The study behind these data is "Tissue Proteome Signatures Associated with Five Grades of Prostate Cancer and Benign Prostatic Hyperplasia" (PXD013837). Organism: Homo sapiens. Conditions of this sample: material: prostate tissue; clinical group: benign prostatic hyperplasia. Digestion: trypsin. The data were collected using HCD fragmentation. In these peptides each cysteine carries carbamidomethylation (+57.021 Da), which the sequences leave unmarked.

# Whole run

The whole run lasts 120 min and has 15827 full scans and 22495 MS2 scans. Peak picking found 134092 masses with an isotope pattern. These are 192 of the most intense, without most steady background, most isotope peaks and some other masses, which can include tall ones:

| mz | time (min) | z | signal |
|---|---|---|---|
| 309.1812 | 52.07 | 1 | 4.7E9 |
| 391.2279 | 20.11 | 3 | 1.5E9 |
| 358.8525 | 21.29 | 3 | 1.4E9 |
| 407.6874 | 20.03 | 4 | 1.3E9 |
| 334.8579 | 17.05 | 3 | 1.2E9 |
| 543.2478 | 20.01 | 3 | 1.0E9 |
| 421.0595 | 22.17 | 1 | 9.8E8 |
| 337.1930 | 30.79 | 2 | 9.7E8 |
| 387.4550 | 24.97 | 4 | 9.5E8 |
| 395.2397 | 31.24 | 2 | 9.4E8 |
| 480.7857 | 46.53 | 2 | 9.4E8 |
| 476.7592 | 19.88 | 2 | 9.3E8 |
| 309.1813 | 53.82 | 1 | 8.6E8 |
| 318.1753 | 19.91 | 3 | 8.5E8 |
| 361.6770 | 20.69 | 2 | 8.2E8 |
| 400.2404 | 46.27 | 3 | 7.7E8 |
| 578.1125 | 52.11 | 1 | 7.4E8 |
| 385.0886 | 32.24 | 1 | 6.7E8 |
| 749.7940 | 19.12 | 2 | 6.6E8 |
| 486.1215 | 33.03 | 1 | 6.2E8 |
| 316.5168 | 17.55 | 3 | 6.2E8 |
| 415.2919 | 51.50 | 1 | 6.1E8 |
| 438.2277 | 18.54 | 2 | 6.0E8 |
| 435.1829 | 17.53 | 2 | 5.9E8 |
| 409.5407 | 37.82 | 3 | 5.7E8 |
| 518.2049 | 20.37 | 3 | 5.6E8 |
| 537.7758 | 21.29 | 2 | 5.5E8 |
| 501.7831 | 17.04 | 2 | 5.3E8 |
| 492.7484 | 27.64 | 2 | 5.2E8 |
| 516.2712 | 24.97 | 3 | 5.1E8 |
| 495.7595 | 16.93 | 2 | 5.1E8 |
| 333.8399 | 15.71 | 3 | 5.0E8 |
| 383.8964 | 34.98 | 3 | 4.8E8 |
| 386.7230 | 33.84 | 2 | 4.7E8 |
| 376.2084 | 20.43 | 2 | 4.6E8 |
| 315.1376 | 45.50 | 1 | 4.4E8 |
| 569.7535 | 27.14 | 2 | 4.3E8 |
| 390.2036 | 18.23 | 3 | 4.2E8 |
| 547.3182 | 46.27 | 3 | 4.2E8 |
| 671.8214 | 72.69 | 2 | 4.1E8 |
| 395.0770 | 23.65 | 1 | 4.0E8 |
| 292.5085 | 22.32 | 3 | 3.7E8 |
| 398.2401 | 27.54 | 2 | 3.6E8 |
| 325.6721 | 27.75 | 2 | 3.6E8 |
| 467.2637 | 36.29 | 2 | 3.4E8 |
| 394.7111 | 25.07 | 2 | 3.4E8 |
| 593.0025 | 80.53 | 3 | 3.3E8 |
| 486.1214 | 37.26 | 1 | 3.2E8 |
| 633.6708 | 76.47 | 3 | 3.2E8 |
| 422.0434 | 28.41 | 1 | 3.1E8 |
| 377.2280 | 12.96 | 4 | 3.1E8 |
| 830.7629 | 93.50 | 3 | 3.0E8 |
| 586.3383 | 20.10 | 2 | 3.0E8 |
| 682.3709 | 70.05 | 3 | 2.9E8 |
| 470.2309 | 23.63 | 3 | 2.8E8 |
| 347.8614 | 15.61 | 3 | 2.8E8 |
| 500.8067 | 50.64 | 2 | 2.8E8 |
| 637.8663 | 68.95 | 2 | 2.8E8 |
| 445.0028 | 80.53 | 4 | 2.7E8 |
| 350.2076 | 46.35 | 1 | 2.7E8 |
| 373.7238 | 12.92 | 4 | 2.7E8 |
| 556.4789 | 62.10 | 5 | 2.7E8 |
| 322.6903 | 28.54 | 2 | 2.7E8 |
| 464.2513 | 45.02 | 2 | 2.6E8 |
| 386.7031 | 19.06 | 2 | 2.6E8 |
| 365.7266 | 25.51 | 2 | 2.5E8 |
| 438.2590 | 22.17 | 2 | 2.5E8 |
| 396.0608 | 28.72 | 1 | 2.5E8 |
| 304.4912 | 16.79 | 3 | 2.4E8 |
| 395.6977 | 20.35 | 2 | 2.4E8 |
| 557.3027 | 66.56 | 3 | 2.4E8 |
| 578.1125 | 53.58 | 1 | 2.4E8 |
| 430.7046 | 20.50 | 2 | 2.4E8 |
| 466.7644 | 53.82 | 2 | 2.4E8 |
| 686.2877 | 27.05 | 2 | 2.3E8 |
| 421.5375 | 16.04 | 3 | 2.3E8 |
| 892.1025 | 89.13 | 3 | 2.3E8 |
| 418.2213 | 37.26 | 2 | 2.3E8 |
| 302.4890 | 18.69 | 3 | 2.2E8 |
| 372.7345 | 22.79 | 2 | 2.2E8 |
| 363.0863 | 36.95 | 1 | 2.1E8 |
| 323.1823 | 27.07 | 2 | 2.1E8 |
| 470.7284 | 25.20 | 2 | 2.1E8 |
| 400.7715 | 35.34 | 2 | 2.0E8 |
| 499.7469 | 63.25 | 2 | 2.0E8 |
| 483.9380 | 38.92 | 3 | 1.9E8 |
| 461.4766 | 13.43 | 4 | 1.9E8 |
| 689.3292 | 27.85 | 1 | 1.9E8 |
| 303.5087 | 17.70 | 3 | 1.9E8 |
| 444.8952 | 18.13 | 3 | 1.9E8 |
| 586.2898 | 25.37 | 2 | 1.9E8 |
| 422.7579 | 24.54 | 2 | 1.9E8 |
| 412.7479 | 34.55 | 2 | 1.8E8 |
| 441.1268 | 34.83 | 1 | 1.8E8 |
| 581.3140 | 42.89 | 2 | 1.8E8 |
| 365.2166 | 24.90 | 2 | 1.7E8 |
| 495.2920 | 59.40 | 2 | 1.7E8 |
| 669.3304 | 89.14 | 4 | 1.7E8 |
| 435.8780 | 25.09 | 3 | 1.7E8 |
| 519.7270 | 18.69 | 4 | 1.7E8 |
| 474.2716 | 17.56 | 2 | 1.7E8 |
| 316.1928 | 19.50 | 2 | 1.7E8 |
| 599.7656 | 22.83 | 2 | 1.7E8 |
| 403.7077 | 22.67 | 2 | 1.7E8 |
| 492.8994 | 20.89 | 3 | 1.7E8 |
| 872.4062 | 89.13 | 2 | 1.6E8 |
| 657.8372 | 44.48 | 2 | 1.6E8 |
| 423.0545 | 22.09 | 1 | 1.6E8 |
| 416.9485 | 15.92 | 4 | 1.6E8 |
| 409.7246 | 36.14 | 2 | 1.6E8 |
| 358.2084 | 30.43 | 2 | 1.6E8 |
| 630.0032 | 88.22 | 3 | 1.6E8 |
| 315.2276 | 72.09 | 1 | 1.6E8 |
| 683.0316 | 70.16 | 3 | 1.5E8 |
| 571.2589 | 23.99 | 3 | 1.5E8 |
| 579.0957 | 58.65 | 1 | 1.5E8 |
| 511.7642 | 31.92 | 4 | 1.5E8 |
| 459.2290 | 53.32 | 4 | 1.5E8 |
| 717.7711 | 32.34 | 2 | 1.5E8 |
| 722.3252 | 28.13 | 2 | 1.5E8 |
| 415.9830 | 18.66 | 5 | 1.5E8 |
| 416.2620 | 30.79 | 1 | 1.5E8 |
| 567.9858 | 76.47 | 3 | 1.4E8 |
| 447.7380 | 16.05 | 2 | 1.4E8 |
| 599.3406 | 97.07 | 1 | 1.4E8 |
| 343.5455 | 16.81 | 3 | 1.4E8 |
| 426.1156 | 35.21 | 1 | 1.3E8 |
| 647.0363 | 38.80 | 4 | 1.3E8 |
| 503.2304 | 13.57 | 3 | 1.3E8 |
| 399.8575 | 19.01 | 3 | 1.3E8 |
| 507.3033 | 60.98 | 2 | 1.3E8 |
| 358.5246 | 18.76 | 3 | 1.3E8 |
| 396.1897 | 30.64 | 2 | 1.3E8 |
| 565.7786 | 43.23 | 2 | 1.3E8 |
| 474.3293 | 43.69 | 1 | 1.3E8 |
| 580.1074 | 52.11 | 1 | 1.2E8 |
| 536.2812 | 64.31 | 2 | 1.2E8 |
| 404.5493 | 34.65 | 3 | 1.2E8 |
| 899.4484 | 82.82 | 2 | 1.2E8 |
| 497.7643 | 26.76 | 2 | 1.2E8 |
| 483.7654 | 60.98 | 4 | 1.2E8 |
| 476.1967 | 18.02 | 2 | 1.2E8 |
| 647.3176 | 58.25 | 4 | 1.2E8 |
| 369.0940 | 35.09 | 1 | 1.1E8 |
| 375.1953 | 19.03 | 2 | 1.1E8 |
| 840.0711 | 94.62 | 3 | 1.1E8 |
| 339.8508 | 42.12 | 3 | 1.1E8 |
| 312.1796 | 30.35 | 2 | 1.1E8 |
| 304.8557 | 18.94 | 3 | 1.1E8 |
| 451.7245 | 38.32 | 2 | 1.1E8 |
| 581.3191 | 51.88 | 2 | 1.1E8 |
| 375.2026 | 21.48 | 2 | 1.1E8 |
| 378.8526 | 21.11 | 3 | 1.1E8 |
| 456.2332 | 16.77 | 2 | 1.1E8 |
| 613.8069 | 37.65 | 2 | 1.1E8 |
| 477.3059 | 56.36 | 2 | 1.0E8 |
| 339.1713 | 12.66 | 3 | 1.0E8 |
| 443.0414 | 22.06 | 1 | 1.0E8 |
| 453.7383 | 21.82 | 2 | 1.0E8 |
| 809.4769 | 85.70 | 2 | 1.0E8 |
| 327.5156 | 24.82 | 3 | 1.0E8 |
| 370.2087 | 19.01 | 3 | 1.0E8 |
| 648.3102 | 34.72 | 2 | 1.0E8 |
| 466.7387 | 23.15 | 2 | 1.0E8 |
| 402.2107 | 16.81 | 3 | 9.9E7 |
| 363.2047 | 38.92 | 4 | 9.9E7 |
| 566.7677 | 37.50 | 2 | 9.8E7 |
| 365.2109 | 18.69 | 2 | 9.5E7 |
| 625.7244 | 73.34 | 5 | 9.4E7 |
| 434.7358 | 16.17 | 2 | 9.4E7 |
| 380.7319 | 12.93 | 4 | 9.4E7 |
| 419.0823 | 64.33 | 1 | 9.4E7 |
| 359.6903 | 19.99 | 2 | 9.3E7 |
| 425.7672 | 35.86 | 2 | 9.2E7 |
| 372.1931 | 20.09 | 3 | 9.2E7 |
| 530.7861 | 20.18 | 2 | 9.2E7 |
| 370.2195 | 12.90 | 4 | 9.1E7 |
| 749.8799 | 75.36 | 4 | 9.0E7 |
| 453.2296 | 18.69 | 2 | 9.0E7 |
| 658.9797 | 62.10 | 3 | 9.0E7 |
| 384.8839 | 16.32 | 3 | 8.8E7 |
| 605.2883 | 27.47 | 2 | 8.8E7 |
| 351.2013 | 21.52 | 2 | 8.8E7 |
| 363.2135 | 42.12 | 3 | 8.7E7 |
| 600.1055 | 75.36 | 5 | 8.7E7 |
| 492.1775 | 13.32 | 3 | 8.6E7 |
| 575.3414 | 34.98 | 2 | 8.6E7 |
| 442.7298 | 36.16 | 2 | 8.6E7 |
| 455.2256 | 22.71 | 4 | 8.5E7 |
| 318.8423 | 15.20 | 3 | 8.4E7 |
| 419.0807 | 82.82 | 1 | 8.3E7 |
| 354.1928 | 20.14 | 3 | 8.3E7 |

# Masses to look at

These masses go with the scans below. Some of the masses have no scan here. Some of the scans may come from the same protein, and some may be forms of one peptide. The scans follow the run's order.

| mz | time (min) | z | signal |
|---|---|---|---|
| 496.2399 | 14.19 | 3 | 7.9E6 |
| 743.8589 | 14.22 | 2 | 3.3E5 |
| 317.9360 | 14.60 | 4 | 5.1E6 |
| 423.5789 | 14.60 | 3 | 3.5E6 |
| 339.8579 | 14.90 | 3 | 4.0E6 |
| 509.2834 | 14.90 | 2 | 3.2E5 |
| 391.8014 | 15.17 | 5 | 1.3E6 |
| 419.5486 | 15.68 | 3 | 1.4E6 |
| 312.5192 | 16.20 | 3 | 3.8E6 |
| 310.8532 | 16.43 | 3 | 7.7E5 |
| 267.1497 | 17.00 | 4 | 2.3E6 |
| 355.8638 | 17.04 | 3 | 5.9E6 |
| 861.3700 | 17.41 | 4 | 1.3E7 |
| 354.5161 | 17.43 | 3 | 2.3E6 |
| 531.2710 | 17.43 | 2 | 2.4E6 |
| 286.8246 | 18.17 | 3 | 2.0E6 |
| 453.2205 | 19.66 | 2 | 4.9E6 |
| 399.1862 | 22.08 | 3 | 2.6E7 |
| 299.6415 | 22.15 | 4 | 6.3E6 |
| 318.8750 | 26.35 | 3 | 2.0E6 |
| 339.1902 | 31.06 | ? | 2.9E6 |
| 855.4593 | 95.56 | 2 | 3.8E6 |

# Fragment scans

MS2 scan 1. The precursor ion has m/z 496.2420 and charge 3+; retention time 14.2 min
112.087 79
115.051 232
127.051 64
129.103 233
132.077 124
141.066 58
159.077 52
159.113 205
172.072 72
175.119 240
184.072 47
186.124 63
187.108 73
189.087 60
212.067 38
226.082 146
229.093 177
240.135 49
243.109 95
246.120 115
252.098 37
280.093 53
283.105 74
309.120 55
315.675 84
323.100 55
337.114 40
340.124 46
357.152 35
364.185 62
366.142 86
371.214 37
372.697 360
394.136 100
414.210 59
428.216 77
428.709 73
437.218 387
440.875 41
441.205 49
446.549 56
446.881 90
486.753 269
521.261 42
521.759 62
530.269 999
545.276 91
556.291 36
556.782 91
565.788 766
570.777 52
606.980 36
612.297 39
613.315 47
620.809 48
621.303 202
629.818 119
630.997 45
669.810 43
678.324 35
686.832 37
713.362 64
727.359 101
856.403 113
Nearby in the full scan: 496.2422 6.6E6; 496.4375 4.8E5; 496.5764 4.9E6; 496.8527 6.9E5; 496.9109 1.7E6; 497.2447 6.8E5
Fragment matches:
| m/z | ion |
|---|---|
| 112.09 | imm(R-NH3) |
| 115.05 | b2+ |
| 141.07 | AS-H2O internal |
| 159.08 | AS internal |
| 159.11 | SV-CO internal |
| 172.07 | GN internal |
| 175.12 | y1+ |
| 187.11 | SV internal |
| 212.07 | b3-NH3+ |
| 229.09 | b3+ |
| 243.11 | NQ internal |
| 315.68 | y6++ |
| 340.12 | b4-NH3+ |
| 357.15 | b4+ |
| 364.19 | y7-NH3++ |
| 371.21 | y3-NH3+ |
| 372.70 | y7++ |
| 428.22 | y8-H2O++ |
| 428.71 | y8-NH3++ |
| 437.22 | y8++ |
| 486.75 | y9++ |
| 521.26 | y10-H2O++ |
| 521.76 | y10-NH3++ |
| 530.27 | y10++ |
| 556.29 | y5-NH3+ |
| 556.78 | y11-H2O++ |
| 565.79 | y11++ |
| 613.32 | y6-NH3+ |
| 620.81 | y12-H2O++ |
| 621.30 | y12-NH3++ |
| 629.82 | y12++ |
| 678.32 | y13-NH3++ |
| 686.83 | y13++ |
| 727.36 | y7-NH3+ |
| 856.40 | y8-NH3+ |
Top hit: GGNQASVENGNAGRR (prob. 99%)

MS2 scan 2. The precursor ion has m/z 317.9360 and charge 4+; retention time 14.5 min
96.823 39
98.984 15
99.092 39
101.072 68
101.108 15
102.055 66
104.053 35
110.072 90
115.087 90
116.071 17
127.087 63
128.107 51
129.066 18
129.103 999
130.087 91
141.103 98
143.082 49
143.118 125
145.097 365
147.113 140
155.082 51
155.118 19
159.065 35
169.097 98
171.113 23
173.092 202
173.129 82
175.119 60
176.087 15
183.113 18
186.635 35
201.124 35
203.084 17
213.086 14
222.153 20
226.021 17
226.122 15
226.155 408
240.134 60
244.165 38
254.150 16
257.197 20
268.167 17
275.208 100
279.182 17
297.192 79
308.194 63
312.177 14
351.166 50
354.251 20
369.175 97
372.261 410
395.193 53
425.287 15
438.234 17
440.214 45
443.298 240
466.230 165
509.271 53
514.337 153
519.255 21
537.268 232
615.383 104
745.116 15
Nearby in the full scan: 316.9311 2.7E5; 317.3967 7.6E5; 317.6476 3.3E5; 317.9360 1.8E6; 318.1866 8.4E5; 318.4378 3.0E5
Fragment matches:
| m/z | ion |
|---|---|
| 101.11 | imm(K) |
| 102.06 | a1+ |
| 129.10 | y1-H2O+ |
| 130.09 | y1-NH3+ |
| 147.11 | y1+ |
| 186.64 | y3++ |
| 222.15 | y4++ |
| 240.13 | AAP internal |
| 257.20 | y2-H2O+ |
| 268.17 | PAV internal |
| 275.21 | y2+ |
| 297.19 | KPA internal |
| 308.19 | y6++ |
| 354.25 | y3-H2O+ |
| 369.18 | b3-H2O+ |
| 372.26 | y3+ |
| 425.29 | y4-H2O+ |
| 443.30 | y4+ |
| 466.23 | b4-H2O+ |
| 514.34 | y5+ |
| 537.27 | b5-H2O+ |
| 615.38 | y6+ |
Top hit: EEKPAVTAAPKK (prob. 99%)

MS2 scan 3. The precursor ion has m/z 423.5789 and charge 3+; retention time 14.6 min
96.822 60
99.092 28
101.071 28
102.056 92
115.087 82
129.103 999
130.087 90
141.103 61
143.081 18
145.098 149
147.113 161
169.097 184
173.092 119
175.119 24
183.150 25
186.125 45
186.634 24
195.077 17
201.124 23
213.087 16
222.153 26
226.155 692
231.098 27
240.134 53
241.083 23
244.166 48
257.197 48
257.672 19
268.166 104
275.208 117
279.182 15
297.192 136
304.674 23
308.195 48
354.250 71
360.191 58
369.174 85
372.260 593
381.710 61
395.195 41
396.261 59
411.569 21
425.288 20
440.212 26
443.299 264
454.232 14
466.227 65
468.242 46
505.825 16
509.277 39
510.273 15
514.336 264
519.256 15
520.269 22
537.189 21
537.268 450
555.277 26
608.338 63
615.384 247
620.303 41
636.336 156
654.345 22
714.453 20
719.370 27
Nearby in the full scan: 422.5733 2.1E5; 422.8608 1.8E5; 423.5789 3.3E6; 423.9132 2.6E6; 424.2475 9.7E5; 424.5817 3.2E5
Same neutral mass as scan 2, at another charge and at about the same time. The peaks in common include that scan's y2+, y3+, y3++, y4+, y4++, y5+, y6+ and y6++.
Fragment matches:
| m/z | ion |
|---|---|
| 102.06 | a1+ |
| 115.09 | AA-CO internal |
| 129.10 | y1-H2O+ |
| 130.09 | y1-NH3+ |
| 141.10 | PA-CO internal |
| 143.08 | AA internal |
| 145.10 | TA-CO internal |
| 147.11 | y1+ |
| 169.10 | PA internal |
| 173.09 | TA internal |
| 186.63 | y3++ |
| 201.12 | VT internal |
| 222.15 | y4++ |
| 226.16 | KP internal |
| 231.10 | a2+ |
| 240.13 | AAP internal |
| 241.08 | b2-H2O+ |
| 257.20 | y2-H2O+ |
| 257.67 | y5++ |
| 268.17 | PAV internal |
| 275.21 | y2+ |
| 297.19 | KPA internal |
| 308.20 | y6++ |
| 354.25 | y3-H2O+ |
| 369.17 | b3-H2O+ |
| 372.26 | y3+ |
| 396.26 | KPAV internal |
| 425.29 | y4-H2O+ |
| 443.30 | y4+ |
| 466.23 | b4-H2O+ |
| 505.83 | y10++ |
| 514.34 | y5+ |
| 537.27 | b5-H2O+ |
| 555.28 | b5+ |
| 615.38 | y6+ |
| 636.34 | b6-H2O+ |
| 654.35 | b6+ |
| 714.45 | y7+ |
Top hit: EEKPAVTAAPKK (prob. 99%)

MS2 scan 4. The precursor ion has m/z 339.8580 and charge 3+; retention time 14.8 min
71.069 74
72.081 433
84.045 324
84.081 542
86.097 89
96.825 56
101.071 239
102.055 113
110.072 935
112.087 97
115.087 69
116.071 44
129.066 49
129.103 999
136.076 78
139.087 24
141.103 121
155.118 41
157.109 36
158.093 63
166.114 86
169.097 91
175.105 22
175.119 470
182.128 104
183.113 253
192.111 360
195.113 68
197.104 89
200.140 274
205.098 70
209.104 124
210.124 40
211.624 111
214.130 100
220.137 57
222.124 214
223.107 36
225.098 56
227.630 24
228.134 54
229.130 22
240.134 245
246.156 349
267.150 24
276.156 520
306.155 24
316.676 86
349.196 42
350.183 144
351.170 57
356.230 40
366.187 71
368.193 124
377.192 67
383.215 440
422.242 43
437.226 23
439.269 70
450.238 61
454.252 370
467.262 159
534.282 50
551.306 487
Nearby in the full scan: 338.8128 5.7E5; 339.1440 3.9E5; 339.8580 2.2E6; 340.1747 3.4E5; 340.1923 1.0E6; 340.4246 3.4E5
Fragment matches:
| m/z | ion |
|---|---|
| 72.08 | imm(V) |
| 84.05 | a1+ |
| 84.08 | imm(K-NH3) |
| 101.07 | imm(Q) |
| 110.07 | imm(H) |
| 112.09 | imm(R-NH3) |
| 141.10 | PA-CO internal |
| 157.11 | y1-H2O+ |
| 158.09 | y1-NH3+ |
| 169.10 | PA internal |
| 175.12 | y1+ |
| 192.11 | y3++ |
| 200.14 | QV-CO internal |
| 209.10 | AH internal |
| 222.12 | b2-H2O+ |
| 223.11 | b2-NH3+ |
| 227.63 | y4++ |
| 228.13 | QV internal |
| 229.13 | y2-NH3+ |
| 240.13 | b2+ |
| 246.16 | y2+ |
| 276.16 | y5++ |
| 306.16 | PAH internal |
| 350.18 | b3-H2O+ |
| 351.17 | b3-NH3+ |
| 356.23 | KQV internal |
| 366.19 | y3-NH3+ |
| 368.19 | b3+ |
| 377.19 | PAHA internal |
| 383.22 | y3+ |
| 437.23 | y4-NH3+ |
| 439.27 | a4+ |
| 450.24 | b4-NH3+ |
| 454.25 | y4+ |
| 467.26 | b4+ |
| 534.28 | y5-NH3+ |
| 551.31 | y5+ |
Top hit: [-17.0265]-QKQVPAHAR (prob. 99%)

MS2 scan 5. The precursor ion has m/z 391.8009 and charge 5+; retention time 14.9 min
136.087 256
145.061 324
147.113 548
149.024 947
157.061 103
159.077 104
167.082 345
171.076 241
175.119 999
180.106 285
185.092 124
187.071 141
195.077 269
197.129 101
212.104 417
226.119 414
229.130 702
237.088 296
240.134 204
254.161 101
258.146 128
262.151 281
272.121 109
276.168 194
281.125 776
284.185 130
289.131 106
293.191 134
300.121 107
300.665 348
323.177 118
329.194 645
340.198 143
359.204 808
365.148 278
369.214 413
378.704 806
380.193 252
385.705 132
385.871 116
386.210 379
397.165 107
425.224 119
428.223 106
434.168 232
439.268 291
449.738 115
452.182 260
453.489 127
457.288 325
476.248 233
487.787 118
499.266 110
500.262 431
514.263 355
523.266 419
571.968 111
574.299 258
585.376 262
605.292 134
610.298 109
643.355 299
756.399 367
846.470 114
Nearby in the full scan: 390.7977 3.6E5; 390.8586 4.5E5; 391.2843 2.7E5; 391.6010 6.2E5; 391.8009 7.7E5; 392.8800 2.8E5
Fragment matches:
| m/z | ion |
|---|---|
| 145.06 | a2+ |
| 175.12 | y1+ |
| 254.16 | y2-H2O+ |
| 300.12 | P[+15.9949]GE internal |
| 329.19 | y3+ |
| 378.70 | y7++ |
| 428.22 | RGTP[+15.9949] internal |
| 457.29 | y4+ |
| 643.36 | y6+ |
| 756.40 | y7+ |
Top hit: DGQQGQTGLRGTP[+15.9949]GEKGPR (prob. 40%); something else (prob. 60%)

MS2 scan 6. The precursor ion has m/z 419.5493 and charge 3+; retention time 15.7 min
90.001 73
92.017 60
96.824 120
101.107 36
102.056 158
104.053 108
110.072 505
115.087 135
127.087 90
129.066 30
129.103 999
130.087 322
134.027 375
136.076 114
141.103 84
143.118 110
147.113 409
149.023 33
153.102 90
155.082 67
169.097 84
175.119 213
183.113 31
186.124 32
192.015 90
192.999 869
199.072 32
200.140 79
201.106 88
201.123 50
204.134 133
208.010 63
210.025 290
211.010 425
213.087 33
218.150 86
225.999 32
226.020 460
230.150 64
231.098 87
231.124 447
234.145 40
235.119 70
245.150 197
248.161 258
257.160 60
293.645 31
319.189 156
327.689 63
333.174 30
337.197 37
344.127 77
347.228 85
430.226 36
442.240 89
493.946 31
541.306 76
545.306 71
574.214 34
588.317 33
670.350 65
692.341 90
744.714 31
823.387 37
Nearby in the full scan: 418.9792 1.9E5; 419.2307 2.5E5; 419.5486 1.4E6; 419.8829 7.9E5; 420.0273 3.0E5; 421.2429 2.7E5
Fragment matches:
| m/z | ion |
|---|---|
| 101.11 | imm(K) |
| 102.06 | imm(E) |
| 104.05 | imm(M) |
| 110.07 | imm(H) |
| 129.10 | y1-H2O+ |
| 130.09 | y1-NH3+ |
| 147.11 | y1+ |
| 183.11 | b2-NH3+ |
| 200.14 | b2+ |
| 230.15 | y2-H2O+ |
| 248.16 | y2+ |
| 319.19 | b3-H2O+ |
| 337.20 | b3+ |
| 344.13 | PMD internal |
| 347.23 | y3+ |
| 692.34 | y6+ |
| 823.39 | y7+ |
Top hit: AKHPMDTEVTK (prob. 99%)

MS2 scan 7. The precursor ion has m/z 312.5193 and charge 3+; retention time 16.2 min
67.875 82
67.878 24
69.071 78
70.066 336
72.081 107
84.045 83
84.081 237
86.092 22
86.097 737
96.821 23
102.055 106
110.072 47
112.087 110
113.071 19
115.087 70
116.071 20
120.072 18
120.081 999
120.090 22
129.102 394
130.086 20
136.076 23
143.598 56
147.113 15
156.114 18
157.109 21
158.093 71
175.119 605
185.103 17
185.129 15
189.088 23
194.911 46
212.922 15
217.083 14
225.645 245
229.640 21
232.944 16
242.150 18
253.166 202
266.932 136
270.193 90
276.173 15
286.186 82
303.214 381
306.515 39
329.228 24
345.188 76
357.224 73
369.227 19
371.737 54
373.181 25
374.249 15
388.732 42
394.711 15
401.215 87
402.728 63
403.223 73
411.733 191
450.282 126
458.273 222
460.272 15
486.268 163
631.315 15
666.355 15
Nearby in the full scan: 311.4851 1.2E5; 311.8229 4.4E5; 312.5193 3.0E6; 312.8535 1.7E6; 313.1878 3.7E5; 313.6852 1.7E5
Fragment matches:
| m/z | ion |
|---|---|
| 84.05 | imm(E-H2O) |
| 84.08 | imm(K-NH3) |
| 86.10 | imm(L/I) |
| 102.06 | imm(E) |
| 112.09 | imm(R-NH3) |
| 120.08 | imm(F) |
| 143.60 | y2-NH3++ |
| 157.11 | y1-H2O+ |
| 158.09 | y1-NH3+ |
| 175.12 | y1+ |
| 189.09 | SE-CO internal |
| 217.08 | SE internal |
| 225.65 | y3++ |
| 253.17 | b2-NH3+ |
| 270.19 | b2+ |
| 276.17 | FK internal |
| 286.19 | y2-NH3+ |
| 303.21 | y2+ |
| 306.52 | p-H2O+++ |
| 329.23 | a3+ |
| 357.22 | b3+ |
| 373.18 | RSE internal |
| 402.73 | y6-H2O++ |
| 403.22 | y6-NH3++ |
| 411.73 | y6++ |
| 450.28 | y3+ |
| 458.27 | a4+ |
| 486.27 | b4+ |
| 666.36 | y5+ |
Top hit: IRSEFKR (prob. 99%)

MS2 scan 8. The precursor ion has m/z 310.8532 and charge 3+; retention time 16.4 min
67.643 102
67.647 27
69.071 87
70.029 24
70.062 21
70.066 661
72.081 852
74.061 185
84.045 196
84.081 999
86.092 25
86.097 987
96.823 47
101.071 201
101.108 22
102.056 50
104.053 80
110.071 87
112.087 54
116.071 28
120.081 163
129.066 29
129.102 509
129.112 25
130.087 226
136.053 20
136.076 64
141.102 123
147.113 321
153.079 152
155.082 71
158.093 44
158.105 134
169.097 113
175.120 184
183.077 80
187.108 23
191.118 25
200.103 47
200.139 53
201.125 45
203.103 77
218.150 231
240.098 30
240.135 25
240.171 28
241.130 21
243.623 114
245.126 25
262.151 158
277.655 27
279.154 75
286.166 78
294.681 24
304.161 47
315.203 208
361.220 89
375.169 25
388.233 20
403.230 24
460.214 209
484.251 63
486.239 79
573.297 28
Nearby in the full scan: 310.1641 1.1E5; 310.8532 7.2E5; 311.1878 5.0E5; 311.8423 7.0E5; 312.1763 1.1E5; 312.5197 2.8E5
Fragment matches:
| m/z | ion |
|---|---|
| 70.07 | imm(P) |
| 74.06 | y1++ |
| 84.08 | imm(K-NH3) |
| 86.10 | imm(L/I) |
| 101.11 | a1+ |
| 104.05 | imm(M) |
| 129.10 | b2++ |
| 130.09 | y1-NH3+ |
| 141.10 | PA-CO internal |
| 147.11 | y1+ |
| 158.11 | y3++ |
| 169.10 | PA internal |
| 200.14 | y2-H2O+ |
| 201.13 | y2-NH3+ |
| 218.15 | y2+ |
| 240.17 | b2-NH3+ |
| 243.62 | b4-NH3++ |
| 315.20 | y3+ |
| 375.17 | KMD internal |
| 486.24 | b4-NH3+ |
Top hit: KKMDIPAK (prob. 95%)

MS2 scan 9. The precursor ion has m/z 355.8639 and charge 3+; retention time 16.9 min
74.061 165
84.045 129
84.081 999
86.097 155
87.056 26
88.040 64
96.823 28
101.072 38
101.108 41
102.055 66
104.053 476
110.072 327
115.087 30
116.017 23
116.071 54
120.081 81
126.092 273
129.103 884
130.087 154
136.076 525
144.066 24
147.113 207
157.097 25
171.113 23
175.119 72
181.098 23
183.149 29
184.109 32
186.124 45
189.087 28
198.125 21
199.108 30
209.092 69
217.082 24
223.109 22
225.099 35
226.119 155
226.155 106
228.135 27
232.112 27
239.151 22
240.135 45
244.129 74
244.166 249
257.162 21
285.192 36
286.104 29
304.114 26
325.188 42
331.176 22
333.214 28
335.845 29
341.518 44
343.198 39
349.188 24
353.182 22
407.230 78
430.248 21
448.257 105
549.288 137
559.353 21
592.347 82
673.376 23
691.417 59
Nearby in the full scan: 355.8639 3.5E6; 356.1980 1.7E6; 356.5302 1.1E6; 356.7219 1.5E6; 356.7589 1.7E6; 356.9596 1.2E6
Fragment matches:
| m/z | ion |
|---|---|
| 74.06 | y1++ |
| 84.08 | imm(K-NH3) |
| 88.04 | imm(D) |
| 101.11 | imm(K) |
| 104.05 | imm(M) |
| 129.10 | y1-H2O+ |
| 130.09 | y1-NH3+ |
| 136.08 | imm(Y) |
| 147.11 | y1+ |
| 226.16 | y2-H2O+ |
| 244.17 | y2+ |
| 285.19 | KVG internal |
| 343.20 | DKV internal |
| 349.19 | GKY internal |
| 407.23 | y3+ |
| 448.26 | VGKY internal |
| 592.35 | y5+ |
| 691.42 | y6+ |
Top hit: MDKVGKYPK (prob. 99%)

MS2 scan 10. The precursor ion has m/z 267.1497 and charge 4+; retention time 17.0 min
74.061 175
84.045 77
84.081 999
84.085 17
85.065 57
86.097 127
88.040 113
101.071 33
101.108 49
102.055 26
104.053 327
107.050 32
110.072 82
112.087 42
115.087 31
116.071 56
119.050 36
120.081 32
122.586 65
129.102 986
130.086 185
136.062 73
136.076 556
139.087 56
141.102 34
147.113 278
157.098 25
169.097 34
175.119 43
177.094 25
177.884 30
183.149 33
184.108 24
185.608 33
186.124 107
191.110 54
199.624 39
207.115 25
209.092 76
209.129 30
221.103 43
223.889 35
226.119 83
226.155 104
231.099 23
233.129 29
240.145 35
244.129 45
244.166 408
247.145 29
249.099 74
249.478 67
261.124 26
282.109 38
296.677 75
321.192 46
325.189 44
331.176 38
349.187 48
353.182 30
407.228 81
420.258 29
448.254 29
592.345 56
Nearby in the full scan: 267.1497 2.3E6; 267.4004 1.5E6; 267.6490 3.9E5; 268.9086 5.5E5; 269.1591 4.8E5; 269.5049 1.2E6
Same neutral mass as scan 9, in a different charge state and at about the same time. Recurring here: scan 9's y1+, y1++, y2+, y3+ and y5+.
Fragment matches:
| m/z | ion |
|---|---|
| 74.06 | y1++ |
| 84.08 | imm(K-NH3) |
| 88.04 | imm(D) |
| 101.11 | imm(K) |
| 104.05 | imm(M) |
| 122.59 | y2++ |
| 129.10 | y1-H2O+ |
| 130.09 | y1-NH3+ |
| 136.08 | imm(Y) |
| 147.11 | y1+ |
| 226.16 | y2-H2O+ |
| 244.17 | y2+ |
| 296.68 | y5++ |
| 349.19 | GKY internal |
| 407.23 | y3+ |
| 448.25 | VGKY internal |
| 592.35 | y5+ |
Top hit: MDKVGKYPK (prob. 98%)

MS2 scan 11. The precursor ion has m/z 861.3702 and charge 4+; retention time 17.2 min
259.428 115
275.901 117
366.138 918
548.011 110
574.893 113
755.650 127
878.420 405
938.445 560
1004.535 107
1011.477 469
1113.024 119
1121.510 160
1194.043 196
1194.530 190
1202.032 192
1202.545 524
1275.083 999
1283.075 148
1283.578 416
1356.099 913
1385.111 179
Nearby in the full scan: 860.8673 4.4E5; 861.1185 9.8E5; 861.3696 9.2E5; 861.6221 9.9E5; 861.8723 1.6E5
Fragment matches: nothing assigned
Top hit: none found

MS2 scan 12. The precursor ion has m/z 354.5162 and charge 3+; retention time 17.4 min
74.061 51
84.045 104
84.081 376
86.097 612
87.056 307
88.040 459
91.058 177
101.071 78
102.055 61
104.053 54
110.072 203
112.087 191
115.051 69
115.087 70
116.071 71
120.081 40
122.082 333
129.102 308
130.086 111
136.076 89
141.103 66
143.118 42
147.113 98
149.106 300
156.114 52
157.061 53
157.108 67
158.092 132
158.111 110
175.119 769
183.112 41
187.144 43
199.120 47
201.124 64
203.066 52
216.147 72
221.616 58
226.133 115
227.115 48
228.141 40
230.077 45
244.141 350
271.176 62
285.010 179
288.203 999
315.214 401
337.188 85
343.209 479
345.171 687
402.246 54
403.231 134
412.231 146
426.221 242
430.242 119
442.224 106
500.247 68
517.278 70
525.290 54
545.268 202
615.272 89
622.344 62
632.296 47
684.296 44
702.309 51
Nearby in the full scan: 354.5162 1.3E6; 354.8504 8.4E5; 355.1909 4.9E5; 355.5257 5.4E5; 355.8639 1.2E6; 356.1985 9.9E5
Fragment matches:
| m/z | ion |
|---|---|
| 86.10 | imm(L/I) |
| 87.06 | imm(N) |
| 88.04 | imm(D) |
| 112.09 | imm(R-NH3) |
| 157.11 | y1-H2O+ |
| 158.09 | y1-NH3+ |
| 175.12 | y1+ |
| 203.07 | SD internal |
| 216.15 | a2+ |
| 226.13 | b2-H2O+ |
| 227.12 | b2-NH3+ |
| 230.08 | DN internal |
| 244.14 | b2+ |
| 271.18 | y2-NH3+ |
| 288.20 | y2+ |
| 315.21 | a3+ |
| 343.21 | b3+ |
| 402.25 | a4+ |
| 403.23 | y3+ |
| 412.23 | b4-H2O+ |
| 430.24 | b4+ |
| 500.25 | y4-NH3+ |
| 517.28 | y4+ |
| 545.27 | b5+ |
| 615.27 | y5-NH3+ |
| 632.30 | y5+ |
| 702.31 | y6-NH3+ |
Top hit: RSVSDNDIR (prob. 99%)

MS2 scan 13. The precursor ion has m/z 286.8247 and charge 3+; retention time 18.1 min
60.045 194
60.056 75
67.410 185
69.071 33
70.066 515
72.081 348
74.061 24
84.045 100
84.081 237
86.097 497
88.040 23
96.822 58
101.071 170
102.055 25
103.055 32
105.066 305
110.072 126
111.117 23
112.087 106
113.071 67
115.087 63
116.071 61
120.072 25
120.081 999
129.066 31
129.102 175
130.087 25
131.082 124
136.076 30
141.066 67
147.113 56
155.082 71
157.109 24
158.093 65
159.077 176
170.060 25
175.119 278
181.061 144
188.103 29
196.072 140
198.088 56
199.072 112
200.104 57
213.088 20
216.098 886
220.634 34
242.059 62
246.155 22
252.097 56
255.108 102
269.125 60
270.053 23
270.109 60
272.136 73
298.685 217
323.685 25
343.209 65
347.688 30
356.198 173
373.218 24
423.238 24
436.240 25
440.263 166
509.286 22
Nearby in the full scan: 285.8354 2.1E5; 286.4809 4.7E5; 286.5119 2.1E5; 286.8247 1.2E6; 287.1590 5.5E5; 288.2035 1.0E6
Fragment matches:
| m/z | ion |
|---|---|
| 70.07 | imm(P) |
| 88.04 | imm(D) |
| 112.09 | imm(R-NH3) |
| 120.08 | imm(F) |
| 157.11 | y1-H2O+ |
| 158.09 | y1-NH3+ |
| 175.12 | y1+ |
| 220.63 | y4++ |
| 246.16 | y2+ |
| 298.69 | y5++ |
| 343.21 | y3+ |
| 347.69 | y6-NH3++ |
| 356.20 | y6++ |
| 423.24 | y4-NH3+ |
| 440.26 | y4+ |
Top hit: FDRPPAR (prob. 99%)

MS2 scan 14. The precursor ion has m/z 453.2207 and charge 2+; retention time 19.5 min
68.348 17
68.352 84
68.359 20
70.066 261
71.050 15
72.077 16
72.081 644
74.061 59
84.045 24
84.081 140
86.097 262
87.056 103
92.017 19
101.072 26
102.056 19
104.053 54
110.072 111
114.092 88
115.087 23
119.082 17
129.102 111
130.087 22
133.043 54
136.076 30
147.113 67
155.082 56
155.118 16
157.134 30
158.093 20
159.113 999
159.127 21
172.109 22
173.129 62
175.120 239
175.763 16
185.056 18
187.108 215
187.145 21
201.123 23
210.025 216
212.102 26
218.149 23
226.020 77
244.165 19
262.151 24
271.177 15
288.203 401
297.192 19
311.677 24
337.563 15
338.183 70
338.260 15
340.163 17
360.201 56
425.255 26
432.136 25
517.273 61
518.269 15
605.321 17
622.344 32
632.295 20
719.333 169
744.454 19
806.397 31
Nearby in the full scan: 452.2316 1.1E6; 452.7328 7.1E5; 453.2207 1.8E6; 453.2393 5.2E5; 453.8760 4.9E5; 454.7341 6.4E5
Against scan 12, this peptide measures about 156.10 Da lighter. Recurring here: scan 12's y1+, y2+, y4+ and y5+. Moved by the same mass: that scan's b3+ to 187.11 (b2+ here).
Fragment matches:
| m/z | ion |
|---|---|
| 72.08 | imm(V) |
| 86.10 | imm(L/I) |
| 87.06 | imm(N) |
| 158.09 | y1-NH3+ |
| 159.11 | a2+ |
| 175.12 | y1+ |
| 187.11 | b2+ |
| 271.18 | y2-NH3+ |
| 288.20 | y2+ |
| 432.14 | SDND internal |
| 517.27 | y4+ |
| 632.30 | y5+ |
| 719.33 | y6+ |
Top hit: SVSDNDIR (prob. 98%)

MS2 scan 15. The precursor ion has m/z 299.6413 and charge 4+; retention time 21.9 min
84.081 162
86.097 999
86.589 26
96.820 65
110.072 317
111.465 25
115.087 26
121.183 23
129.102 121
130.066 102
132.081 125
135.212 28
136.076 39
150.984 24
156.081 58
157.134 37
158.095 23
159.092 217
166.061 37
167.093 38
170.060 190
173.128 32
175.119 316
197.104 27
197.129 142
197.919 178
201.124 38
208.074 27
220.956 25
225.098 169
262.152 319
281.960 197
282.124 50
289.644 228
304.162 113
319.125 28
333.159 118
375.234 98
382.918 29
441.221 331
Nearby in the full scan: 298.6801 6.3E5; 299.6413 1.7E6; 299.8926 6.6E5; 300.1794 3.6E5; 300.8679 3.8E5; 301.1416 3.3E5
Fragment matches:
| m/z | ion |
|---|---|
| 86.10 | imm(L/I) |
| 110.07 | imm(H) |
| 158.10 | y1-NH3+ |
| 159.09 | imm(W) |
| 173.13 | LS-CO internal |
| 175.12 | y1+ |
| 197.10 | SH-CO internal |
| 201.12 | LS internal |
| 225.10 | SH internal |
| 289.64 | y4++ |
| 304.16 | y2+ |
| 319.13 | a2+ |
| 333.16 | y5++ |
| 441.22 | y3+ |
Top hit: WCALSHHER (prob. 98%)

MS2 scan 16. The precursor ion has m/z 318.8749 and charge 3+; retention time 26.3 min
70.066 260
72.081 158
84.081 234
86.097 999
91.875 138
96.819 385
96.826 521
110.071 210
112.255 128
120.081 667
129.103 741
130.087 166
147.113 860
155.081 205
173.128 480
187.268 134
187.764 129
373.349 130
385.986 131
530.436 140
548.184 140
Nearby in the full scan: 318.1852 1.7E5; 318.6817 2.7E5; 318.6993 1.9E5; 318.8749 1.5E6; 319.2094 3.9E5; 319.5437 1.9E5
Fragment matches: nothing assigned
Top hit: no reliable match

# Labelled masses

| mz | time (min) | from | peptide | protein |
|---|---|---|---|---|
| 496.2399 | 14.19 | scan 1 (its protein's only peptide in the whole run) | GGNQASVENGNAGRR | SOD3 (rests on one peptide) |
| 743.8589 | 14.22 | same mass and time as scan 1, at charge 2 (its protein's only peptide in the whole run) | GGNQASVENGNAGRR | SOD3 (rests on one peptide) |
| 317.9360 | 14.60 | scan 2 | EEKPAVTAAPKK | CRYAB |
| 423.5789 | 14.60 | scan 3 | EEKPAVTAAPKK | CRYAB |
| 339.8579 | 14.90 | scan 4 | [-17.0265]-QKQVPAHAR | CFB |
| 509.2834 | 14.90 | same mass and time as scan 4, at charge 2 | [-17.0265]-QKQVPAHAR | CFB |
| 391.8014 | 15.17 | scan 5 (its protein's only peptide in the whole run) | DGQQGQTGLRGTP[+15.9949]GEKGPR (only a guess) | COL16A1, if the peptide is right (rests on one peptide) |
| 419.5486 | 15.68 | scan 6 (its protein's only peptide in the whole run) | AKHPMDTEVTK | AP2A2 (rests on one peptide) |
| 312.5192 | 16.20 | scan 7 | IRSEFKR | ANXA2 (or a close relative) |
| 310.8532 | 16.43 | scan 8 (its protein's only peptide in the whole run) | KKMDIPAK | RO60 (rests on one peptide) |
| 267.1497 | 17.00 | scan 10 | MDKVGKYPK | C3 |
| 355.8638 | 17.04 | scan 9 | MDKVGKYPK | C3 |
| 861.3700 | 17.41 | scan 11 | unlabelled | - |
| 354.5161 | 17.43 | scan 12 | RSVSDNDIR | VCP |
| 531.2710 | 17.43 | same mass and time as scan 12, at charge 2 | RSVSDNDIR | VCP |
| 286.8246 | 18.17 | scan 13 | FDRPPAR | SRSF7 |
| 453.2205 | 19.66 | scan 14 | SVSDNDIR | VCP |
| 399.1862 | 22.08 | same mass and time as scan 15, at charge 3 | WCALSHHER | TF |
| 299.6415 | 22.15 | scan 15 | WCALSHHER | TF |
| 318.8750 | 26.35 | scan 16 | unlabelled | - |
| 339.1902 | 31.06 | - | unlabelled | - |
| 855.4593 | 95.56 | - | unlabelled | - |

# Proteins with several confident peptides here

- Scans 12 and 14: 2 peptides of Transitional endoplasmic reticulum ATPase (VCP, P55072). These scans cover residues 745-753 of its 806 residues.